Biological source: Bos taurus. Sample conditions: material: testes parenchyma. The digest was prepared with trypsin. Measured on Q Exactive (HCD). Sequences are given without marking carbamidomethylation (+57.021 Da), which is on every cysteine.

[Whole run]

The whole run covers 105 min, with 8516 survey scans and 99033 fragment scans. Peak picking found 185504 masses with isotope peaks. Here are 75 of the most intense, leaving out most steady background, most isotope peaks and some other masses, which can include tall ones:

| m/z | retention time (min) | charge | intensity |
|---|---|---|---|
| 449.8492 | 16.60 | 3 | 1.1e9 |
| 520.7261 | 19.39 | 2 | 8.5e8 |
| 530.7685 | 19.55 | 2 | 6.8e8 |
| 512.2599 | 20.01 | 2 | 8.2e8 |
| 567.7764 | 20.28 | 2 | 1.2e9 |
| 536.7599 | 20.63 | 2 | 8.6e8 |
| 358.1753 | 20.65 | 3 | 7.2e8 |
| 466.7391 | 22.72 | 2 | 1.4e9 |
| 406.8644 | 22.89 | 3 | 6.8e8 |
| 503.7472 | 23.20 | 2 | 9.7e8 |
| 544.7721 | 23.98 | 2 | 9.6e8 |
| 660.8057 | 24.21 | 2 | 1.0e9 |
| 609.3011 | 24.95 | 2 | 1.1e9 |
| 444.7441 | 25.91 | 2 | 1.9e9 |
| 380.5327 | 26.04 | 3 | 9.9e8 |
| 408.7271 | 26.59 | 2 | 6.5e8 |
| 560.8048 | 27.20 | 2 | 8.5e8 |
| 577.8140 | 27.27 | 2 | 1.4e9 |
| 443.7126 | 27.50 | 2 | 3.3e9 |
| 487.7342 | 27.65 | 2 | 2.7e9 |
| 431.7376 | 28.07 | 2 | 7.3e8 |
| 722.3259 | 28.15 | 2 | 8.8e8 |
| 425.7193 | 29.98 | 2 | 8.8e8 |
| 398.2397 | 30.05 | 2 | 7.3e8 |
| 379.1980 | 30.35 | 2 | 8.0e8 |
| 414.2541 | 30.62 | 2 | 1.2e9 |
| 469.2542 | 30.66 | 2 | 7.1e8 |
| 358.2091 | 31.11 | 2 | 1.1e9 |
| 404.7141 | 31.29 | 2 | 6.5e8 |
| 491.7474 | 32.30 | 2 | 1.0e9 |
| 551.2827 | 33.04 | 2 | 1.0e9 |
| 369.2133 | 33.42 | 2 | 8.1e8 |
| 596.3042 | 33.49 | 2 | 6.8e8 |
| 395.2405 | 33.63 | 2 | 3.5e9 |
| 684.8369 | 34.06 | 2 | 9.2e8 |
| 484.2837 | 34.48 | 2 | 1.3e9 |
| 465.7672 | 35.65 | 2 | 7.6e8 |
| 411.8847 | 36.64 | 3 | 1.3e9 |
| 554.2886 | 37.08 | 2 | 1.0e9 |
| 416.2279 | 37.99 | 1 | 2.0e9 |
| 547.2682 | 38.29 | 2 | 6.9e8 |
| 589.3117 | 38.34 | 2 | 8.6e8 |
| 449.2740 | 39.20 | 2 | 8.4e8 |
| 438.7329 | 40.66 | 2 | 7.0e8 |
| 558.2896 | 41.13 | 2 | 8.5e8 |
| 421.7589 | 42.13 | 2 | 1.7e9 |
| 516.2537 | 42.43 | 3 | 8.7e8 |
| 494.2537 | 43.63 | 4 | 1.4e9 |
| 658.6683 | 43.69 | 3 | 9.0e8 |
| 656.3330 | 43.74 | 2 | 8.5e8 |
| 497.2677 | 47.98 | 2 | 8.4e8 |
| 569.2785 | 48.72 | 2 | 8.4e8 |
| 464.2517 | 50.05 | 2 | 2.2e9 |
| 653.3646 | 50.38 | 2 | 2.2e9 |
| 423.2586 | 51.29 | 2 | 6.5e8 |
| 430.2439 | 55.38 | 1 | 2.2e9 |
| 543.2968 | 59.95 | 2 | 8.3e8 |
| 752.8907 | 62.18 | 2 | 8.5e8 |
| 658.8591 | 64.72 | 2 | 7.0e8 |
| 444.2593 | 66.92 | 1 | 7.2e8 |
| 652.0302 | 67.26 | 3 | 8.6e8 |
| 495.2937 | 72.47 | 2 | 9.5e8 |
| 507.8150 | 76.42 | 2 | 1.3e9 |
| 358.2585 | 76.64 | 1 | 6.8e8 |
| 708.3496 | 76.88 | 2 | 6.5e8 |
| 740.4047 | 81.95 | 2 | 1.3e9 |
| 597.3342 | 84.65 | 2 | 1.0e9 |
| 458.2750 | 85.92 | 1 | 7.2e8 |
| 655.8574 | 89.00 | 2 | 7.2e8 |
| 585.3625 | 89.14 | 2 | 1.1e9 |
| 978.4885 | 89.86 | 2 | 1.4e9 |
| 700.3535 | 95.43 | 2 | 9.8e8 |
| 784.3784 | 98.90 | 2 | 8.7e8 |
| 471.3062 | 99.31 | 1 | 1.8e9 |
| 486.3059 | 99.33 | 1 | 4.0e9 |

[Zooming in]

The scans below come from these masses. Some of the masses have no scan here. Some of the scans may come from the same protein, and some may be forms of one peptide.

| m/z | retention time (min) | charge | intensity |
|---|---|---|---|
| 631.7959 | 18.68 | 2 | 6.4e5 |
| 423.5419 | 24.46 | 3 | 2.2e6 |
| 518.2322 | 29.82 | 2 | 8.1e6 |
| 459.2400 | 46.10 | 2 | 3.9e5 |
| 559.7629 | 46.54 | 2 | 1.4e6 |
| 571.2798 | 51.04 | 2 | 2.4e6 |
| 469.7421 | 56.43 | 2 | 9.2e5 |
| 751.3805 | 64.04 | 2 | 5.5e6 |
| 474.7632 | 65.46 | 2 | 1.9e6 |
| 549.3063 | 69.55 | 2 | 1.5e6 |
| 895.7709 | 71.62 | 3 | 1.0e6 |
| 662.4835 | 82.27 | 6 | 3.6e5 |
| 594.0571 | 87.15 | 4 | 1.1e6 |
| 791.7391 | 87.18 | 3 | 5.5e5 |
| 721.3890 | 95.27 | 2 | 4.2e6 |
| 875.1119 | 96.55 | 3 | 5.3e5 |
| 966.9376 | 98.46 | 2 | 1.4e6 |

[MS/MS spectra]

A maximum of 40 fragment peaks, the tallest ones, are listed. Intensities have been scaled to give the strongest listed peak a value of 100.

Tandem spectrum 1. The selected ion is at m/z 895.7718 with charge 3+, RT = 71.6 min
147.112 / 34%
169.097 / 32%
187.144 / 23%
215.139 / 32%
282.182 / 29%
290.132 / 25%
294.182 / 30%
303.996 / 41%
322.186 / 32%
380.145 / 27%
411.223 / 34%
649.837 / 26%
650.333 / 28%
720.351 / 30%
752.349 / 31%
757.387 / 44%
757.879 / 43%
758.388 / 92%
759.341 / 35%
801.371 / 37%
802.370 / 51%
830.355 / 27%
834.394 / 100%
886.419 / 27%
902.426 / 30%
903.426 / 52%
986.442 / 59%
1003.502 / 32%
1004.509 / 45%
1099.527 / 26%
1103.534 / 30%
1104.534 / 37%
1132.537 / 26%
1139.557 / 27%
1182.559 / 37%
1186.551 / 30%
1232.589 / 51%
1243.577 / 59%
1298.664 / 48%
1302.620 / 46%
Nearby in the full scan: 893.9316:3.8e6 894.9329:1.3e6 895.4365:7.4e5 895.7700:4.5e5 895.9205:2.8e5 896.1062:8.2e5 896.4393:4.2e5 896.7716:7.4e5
Putative peptide: ALHDEESTIIHHYAFSENPTVFK - 0.90
From: Beta-1,3-glucosyltransferase (B3GLCT, A0AAA9TL60)
Fragment ions:
- y1, 147.112
- y2, 294.182
- b3, 322.186
- y12++, 720.351
- y21+++, 834.394
- y20++, 1182.559
- y11, 1302.620

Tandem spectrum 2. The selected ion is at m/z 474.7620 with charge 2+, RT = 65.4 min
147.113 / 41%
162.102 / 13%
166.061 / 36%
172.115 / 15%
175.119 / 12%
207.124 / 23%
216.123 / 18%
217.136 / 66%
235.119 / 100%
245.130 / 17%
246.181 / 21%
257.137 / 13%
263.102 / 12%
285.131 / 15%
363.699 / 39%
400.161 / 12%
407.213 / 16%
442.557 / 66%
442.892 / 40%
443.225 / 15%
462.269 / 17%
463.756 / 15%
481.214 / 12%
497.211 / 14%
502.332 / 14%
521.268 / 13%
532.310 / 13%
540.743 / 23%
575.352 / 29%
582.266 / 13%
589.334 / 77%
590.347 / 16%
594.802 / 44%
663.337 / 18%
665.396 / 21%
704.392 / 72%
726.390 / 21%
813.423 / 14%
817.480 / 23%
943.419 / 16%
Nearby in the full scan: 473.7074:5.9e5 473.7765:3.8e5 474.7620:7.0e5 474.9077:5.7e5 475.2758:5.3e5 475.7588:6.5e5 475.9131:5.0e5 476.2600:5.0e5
Putative peptide: MLELSLSR - 0.99
From: Phylloquinone omega-hydroxylase CYP4F2-like (LOC507615, A0AAA9S7M4)
Fragment ions:
- y1, 175.119
- a2, 217.136
- b2, 245.130
- y4, 462.269
- y5, 575.352
- y6, 704.392
- y7, 817.480

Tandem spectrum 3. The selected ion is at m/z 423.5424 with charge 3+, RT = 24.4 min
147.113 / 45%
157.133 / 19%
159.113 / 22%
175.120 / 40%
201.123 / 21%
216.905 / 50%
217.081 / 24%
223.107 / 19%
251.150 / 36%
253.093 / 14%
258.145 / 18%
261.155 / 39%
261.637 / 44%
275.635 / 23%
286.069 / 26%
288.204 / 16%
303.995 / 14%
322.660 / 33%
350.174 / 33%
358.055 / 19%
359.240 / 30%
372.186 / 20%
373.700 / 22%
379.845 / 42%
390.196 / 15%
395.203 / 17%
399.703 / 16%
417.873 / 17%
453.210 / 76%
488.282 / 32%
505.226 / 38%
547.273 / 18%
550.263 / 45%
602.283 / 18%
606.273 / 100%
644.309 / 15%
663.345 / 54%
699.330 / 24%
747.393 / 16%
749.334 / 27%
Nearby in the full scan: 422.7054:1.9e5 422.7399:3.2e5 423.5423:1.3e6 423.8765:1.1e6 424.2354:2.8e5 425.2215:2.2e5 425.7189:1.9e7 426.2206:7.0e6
Putative peptide: LHDSPLTDENK - 0.99
From: N-alpha-acetyltransferase 15, NatA auxiliary subunit (NAA15, A0AAA9RY84)
Fragment ions:
- y1, 147.113
- internal TD, 217.081
- b2, 251.150
- internal HD, 253.093
- y2, 261.155
- b5++, 275.635
- y3-H2O, 372.186
- y3, 390.196
- y7-H2O++, 399.703
- b4, 453.210
- y4, 505.226
- b5, 550.263
- y5, 606.273
- b6, 663.345

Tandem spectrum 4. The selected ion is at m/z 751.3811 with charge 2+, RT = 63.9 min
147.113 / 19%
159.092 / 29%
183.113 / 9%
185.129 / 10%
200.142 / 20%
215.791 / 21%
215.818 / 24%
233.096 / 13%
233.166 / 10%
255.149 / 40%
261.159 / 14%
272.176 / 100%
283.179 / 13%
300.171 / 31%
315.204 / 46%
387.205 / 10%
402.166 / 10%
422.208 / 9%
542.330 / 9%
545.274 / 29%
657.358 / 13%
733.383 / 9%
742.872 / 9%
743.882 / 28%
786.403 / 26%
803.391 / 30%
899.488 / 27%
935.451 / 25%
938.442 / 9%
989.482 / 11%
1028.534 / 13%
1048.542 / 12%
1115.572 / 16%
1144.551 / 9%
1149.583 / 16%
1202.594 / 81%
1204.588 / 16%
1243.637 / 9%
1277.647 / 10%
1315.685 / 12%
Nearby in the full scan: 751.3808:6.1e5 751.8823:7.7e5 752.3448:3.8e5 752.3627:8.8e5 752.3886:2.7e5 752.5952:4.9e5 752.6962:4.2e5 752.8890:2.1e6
Putative peptide: WLSSEIEDVQPAK - 0.99
From: NADH dehydrogenase [ubiquinone] 1 alpha subcomplex subunit 9, mitochondrial (NDUFA9, P34943)
Fragment ions:
- y1, 147.113
- imm W, 159.092
- y2-H2O, 200.142
- a2, 272.176
- b2, 300.171
- y3, 315.204
- b3, 387.205
- y5, 542.330
- y6, 657.358
- precursor-NH3++, 742.872
- y7, 786.403
- y8, 899.488
- y9, 1028.534
- y10, 1115.572
- y11, 1202.594
- y12, 1315.685

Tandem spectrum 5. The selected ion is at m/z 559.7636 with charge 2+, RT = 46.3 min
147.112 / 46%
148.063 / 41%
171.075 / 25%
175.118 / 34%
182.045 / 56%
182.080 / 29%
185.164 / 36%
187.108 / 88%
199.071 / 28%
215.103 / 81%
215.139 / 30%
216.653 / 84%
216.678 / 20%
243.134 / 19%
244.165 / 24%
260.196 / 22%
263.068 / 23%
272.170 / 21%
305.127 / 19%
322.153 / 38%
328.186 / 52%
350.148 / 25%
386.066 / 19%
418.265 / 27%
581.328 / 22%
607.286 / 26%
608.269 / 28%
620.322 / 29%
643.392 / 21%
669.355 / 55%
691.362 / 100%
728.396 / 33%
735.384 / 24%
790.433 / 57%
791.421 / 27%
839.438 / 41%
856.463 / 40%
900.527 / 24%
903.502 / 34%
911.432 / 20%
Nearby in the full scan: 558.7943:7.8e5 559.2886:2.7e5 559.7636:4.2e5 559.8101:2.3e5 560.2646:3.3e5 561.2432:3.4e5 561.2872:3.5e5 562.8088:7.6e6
Putative peptide: DM(ox)QFYGTLK - 0.95
From: Phylloquinone omega-hydroxylase CYP4F2-like (LOC507615, A0AAA9S7M4)
Fragment ions:
- y1, 147.112
- b2-CH4SO, 199.071
- y2, 260.196
- b2, 263.068
- y4, 418.265
- y5, 581.328
- y6, 728.396

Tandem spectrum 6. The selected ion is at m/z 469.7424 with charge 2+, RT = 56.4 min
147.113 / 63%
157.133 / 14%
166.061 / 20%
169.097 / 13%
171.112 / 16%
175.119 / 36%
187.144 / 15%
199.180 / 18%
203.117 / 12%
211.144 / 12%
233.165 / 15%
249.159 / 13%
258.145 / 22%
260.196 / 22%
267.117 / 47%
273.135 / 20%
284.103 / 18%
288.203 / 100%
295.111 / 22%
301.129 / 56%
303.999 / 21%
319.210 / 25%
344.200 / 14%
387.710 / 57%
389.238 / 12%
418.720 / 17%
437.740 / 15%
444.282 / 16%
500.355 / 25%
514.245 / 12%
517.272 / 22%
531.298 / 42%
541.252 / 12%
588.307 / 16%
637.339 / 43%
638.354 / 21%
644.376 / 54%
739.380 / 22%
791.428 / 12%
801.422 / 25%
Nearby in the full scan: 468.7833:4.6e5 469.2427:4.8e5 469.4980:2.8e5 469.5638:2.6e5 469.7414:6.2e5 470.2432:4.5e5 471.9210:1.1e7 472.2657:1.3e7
Putative peptide: M(ox)FLQDLR - 0.99
From: Zinc finger CCCH-type containing, antiviral 1 like (ZC3HAV1L, A0A3Q1M007)
Fragment ions:
- y1, 175.119
- a2, 267.117
- y2, 288.203
- b2, 295.111
- b3-CH4SO, 344.200
- y6-NH3++, 387.710
- precursor-CH4SO++, 437.740
- y4, 531.298
- y5, 644.376
- y6, 791.428

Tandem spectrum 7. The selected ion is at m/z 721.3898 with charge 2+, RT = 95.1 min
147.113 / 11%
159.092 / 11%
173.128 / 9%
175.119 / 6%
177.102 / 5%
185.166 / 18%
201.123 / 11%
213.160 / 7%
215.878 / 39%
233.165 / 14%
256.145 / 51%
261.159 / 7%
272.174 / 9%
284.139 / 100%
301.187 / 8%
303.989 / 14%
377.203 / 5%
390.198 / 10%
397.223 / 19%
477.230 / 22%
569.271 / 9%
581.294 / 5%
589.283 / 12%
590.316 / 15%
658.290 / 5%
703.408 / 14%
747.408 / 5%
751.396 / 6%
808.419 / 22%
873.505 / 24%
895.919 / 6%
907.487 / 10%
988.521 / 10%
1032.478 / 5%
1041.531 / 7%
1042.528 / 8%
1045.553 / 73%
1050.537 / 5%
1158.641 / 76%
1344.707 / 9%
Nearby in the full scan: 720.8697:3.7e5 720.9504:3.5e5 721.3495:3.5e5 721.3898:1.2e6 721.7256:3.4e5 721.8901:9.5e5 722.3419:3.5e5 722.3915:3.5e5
Putative peptide: PWLGDGLLLSAGDK - 0.99
From: Phylloquinone omega-hydroxylase CYP4F2-like (LOC507615, A0AAA9S7M4)
Fragment ions:
- y1, 147.113
- imm W, 159.092
- internal LS-CO, 173.128
- internal LS, 201.123
- a2, 256.145
- b2, 284.139
- y4, 390.198
- b3, 397.223
- y5, 477.230
- b5, 569.271
- y6, 590.316
- y9, 873.505
- y11, 1045.553
- y12, 1158.641
- y13, 1344.707

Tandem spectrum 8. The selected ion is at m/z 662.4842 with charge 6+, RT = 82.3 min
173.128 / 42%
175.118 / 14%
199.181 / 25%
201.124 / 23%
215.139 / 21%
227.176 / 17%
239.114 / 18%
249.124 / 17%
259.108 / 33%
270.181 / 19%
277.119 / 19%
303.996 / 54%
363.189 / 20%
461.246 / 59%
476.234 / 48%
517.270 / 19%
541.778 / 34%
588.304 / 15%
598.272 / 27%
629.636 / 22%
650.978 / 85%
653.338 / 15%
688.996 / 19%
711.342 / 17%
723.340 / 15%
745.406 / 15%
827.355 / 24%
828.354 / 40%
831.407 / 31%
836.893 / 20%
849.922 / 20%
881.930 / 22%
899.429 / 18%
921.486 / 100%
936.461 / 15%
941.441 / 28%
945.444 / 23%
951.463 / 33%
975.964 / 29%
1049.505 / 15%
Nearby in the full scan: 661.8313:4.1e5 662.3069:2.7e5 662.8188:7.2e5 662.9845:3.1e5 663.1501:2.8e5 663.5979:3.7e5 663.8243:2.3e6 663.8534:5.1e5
Putative peptide: THSDSKPYGPTSVSLDFSLPGM(ox)EHVYGIPEHADNLR - 0.60 or none of these - 0.40
From: Neutral alpha-glucosidase AB (GANAB, F1N6Y1), if the peptide is right
Fragment ions:
- y1, 175.118
- b2, 239.114
- y6++, 363.189
- y8++, 476.234
- y4, 517.270
- y5, 588.304
- y17+++, 650.978
- b16++, 836.893
- b18-NH3++, 945.444
- y8, 951.463
- y17++, 975.964

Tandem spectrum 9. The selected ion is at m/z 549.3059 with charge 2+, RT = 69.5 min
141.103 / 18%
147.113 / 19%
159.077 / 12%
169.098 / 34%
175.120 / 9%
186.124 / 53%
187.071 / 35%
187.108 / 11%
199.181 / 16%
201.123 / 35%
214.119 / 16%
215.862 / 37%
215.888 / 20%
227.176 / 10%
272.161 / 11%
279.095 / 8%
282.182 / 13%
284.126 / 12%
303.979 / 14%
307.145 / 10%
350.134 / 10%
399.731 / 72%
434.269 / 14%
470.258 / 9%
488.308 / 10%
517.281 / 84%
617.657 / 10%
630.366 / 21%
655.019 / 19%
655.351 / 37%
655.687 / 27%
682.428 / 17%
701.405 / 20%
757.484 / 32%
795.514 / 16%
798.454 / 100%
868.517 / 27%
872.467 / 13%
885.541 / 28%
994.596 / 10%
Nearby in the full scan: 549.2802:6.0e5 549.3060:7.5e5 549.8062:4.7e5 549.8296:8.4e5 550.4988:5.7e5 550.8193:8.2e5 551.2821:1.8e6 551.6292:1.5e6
Putative peptide: GEIPALPLCK - 0.99
From: a variant or close relative of Mitochondrial-processing peptidase subunit beta (PMPCB, Q3SZ71)
Fragment ions:
- y1, 147.113
- a2, 159.077
- b2, 187.071
- a3, 272.161
- internal IPA, 282.182
- y2, 307.145
- y7++, 399.731
- y4, 517.281
- y5, 630.366
- y6, 701.405
- y7, 798.454

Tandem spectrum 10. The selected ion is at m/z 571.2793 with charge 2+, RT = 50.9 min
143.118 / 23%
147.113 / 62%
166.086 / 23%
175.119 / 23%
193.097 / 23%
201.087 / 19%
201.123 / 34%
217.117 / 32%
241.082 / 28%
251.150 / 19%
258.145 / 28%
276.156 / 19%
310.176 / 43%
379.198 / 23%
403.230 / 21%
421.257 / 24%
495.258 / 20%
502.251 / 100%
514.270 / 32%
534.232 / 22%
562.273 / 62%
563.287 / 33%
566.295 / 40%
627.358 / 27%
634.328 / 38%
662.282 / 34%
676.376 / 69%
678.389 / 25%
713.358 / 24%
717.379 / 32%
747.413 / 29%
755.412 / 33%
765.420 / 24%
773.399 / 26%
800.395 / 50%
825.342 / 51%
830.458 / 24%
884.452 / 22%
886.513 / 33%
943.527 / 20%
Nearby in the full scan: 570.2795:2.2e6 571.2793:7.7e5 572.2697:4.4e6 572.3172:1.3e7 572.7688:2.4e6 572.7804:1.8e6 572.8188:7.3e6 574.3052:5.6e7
Putative peptide: QEEGALGFYK - 0.99
From: Mitochondrial outer membrane protein SLC25A46 (SLC25A46, A0AAA9SRY9)
Fragment ions:
- y1, 147.113
- b2-NH3, 241.082
- y2, 310.176
- y4, 514.270
- precursor-H2O++, 562.273
- y5, 627.358
- y7, 755.412
- y8, 884.452
Likely co-fragmented peptide: AVLHPTGPLYCPEEK, charge 3, m/z 570.96; its peaks: y2 276.156, b4 421.257, y4 502.251, y5 662.282, b7 676.376, y6 825.342, b9 886.513

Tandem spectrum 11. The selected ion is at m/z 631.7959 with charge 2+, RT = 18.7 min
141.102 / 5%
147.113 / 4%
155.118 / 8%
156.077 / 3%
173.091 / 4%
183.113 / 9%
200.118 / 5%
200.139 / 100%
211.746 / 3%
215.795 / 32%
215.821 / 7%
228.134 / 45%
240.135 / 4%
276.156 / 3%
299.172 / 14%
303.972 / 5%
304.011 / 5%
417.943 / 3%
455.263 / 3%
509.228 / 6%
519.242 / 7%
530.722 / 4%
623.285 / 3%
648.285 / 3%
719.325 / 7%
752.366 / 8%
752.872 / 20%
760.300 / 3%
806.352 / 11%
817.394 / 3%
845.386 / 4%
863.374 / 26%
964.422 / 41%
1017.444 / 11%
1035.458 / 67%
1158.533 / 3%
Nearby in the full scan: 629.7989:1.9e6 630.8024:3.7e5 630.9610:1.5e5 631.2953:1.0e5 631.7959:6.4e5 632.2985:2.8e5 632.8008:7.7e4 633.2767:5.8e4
Putative peptide: NIATGSAENEEK - 0.99
From: C-Jun-amino-terminal kinase-interacting protein 4 (SPAG9, A0A3Q1NAH5)
Fragment ions:
- y1, 147.113
- internal AT, 173.091
- a2, 200.139
- b2, 228.134
- y2, 276.156
- b3, 299.172
- y10-H2O++, 509.228
- y4, 519.242
- precursor-NH3++, 623.285
- y5, 648.285
- y6, 719.325
- y7, 806.352
- y8, 863.374
- y9, 964.422
- y10-H2O, 1017.444
- y10, 1035.458

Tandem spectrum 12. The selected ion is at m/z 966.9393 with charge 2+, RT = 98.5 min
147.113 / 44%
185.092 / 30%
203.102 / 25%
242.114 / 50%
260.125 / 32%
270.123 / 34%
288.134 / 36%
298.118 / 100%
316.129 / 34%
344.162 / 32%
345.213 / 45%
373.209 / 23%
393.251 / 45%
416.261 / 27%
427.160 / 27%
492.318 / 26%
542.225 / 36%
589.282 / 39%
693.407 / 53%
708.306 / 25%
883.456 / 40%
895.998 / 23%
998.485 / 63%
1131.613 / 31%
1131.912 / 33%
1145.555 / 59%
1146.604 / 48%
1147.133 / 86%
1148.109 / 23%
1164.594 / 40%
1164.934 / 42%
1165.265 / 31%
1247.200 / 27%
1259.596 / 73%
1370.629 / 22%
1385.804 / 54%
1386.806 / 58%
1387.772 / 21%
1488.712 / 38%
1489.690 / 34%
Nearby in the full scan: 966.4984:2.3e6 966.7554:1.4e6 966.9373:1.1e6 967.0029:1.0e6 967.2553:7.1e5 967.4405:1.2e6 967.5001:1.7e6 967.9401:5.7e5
Putative peptide: EWETQNFDFEDVFVK - 0.99
From: NADH dehydrogenase [ubiquinone] 1 alpha subcomplex subunit 9, mitochondrial (NDUFA9, P34943)
Fragment ions:
- y1, 147.113
- a2, 288.134
- b2-H2O, 298.118
- b2, 316.129
- y3, 393.251
- b3-H2O, 427.160
- y4, 492.318
- y7, 883.456
- y8, 998.485
- y9, 1145.555
- y10, 1259.596
- y11-NH3, 1370.629
- y12, 1488.712

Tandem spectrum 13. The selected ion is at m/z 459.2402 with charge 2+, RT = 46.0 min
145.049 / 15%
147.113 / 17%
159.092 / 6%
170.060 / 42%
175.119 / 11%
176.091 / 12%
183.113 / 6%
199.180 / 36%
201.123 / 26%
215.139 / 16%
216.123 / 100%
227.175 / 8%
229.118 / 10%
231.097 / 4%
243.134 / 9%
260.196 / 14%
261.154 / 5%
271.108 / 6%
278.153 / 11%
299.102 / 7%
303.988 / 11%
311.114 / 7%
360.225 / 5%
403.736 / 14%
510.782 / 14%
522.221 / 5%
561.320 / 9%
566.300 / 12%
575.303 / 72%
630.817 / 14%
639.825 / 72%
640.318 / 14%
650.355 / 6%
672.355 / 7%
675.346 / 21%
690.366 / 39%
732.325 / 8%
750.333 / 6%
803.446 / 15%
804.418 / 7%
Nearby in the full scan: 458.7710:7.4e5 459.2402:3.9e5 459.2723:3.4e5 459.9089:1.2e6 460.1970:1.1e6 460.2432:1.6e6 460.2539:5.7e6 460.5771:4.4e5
Putative peptide: LEWEVNK - 0.90
From: HFE (HFE, Q5EEZ1)
Fragment ions:
- y1, 147.113
- imm W, 159.092
- a2, 215.139
- b2, 243.134
- y2, 261.154
- y3, 360.225
- y5, 675.346

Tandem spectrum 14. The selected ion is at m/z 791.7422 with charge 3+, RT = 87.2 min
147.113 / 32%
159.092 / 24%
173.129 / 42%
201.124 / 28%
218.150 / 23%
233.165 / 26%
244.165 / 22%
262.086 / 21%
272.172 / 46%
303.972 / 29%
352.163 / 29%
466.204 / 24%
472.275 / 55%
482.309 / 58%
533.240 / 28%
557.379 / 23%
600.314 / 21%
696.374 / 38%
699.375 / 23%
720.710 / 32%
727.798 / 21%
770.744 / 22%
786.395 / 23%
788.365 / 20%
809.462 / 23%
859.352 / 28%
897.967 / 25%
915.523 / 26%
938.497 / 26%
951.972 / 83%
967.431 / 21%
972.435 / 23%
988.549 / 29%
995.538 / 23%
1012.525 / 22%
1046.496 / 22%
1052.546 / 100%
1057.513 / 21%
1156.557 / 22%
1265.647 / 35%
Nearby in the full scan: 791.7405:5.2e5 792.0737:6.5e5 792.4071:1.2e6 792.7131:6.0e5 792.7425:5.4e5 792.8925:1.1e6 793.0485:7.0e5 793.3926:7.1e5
Putative peptide: DVHNIYGLYVHM(ox)ATADGLVLR - 0.90
From: Neutral alpha-glucosidase AB (GANAB, F1N6Y1)
Fragment ions:
- b3, 352.163
- b4, 466.204
- y5, 557.379
- y11++, 600.314
- y16++, 897.967
- y9, 915.523
- b9-H2O, 1057.513
Likely co-fragmented peptide: AM(ox)DPEAEVLLAYEM(ox)NGQPLPR, charge 3, m/z 792.71; its peaks: y2 272.172, y4 482.309, b8 859.352, b9 972.435, b11 1156.557

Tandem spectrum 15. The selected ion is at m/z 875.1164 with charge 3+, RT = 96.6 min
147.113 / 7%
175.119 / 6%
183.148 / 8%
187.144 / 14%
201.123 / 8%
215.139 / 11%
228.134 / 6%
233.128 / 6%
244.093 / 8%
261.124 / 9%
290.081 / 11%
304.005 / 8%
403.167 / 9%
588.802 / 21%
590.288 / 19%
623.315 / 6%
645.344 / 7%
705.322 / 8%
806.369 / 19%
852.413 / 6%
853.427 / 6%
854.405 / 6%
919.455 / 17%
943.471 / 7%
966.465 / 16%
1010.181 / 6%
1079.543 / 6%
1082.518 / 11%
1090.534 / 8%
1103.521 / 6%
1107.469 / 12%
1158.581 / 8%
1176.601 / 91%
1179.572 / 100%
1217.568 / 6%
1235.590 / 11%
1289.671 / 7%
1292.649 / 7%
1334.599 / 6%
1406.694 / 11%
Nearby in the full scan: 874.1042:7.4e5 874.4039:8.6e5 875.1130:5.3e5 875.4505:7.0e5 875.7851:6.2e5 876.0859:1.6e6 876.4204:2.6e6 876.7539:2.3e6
Putative peptide: TIIDNTDLGYEVLPINTQYEGVR - 0.90
From: Mitochondrial outer membrane protein SLC25A46 (SLC25A46, A0AAA9SRY9)
Fragment ions:
- y1, 175.119
- a2, 187.144
- b2, 215.139
- internal IN, 228.134
- y10++, 588.802
- y5, 623.315
- y11++, 645.344
- y7, 852.413
- b9, 943.471
- y8, 966.465
- y9, 1079.543
- y19-NH3++, 1082.518
- y10-H2O, 1158.581
- y10, 1176.601
- b11-H2O, 1217.568
- b11, 1235.590
- y11, 1289.671
Likely co-fragmented peptide: CELSSSVQTDINLPYLTMDASGPK, charge 3, m/z 876.08; its peaks: y1 147.113, b2 290.081, b3 403.167, y7 705.322, y8 806.369, y9 919.455, y11 1179.572, y12 1292.649, y13 1406.694

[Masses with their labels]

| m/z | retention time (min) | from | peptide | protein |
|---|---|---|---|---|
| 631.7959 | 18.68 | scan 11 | NIATGSAENEEK | SPAG9 |
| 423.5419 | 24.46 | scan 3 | LHDSPLTDENK | NAA15 |
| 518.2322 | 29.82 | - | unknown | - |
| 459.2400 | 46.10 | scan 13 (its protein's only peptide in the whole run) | LEWEVNK | HFE (rests on one peptide) |
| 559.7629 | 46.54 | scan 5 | DM(ox)QFYGTLK | Phylloquinone omega-hydroxylase CYP4F2-like (A0AAA9S7M4) |
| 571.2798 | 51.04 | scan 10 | QEEGALGFYK | SLC25A46 |
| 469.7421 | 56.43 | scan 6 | M(ox)FLQDLR | ZC3HAV1L |
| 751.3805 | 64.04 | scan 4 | WLSSEIEDVQPAK | NDUFA9 |
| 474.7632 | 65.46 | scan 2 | MLELSLSR | Phylloquinone omega-hydroxylase CYP4F2-like (A0AAA9S7M4) |
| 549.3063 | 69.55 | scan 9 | GEIPALPLCK | a variant or close relative of PMPCB |
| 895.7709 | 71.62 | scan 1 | ALHDEESTIIHHYAFSENPTVFK | B3GLCT |
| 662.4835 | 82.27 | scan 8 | THSDSKPYGPTSVSLDFSLPGM(ox)EHVYGIPEHADNLR (uncertain) | GANAB, if the peptide is right |
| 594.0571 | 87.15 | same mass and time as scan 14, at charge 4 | DVHNIYGLYVHM(ox)ATADGLVLR | GANAB |
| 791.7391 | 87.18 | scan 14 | DVHNIYGLYVHM(ox)ATADGLVLR | GANAB |
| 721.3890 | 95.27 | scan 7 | PWLGDGLLLSAGDK | Phylloquinone omega-hydroxylase CYP4F2-like (A0AAA9S7M4) |
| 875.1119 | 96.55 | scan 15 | TIIDNTDLGYEVLPINTQYEGVR | SLC25A46 |
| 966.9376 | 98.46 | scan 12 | EWETQNFDFEDVFVK | NDUFA9 |

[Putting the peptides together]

- Scans 2, 5 and 7: 3 peptides of Phylloquinone omega-hydroxylase CYP4F2-like (LOC507615, A0AAA9S7M4). These scans cover residues 41-48 and 161-183 of its 563 residues.
- Scans 4 and 12: 2 peptides of NADH dehydrogenase [ubiquinone] 1 alpha subcomplex subunit 9, mitochondrial (NDUFA9, P34943). These scans cover residues 133-147 and 361-373 of its 380 residues.
- Scans 10 and 15: 2 peptides of Mitochondrial outer membrane protein SLC25A46 (SLC25A46, A0AAA9SRY9). These scans cover residues 415-437 and 445-454 of its 485 residues.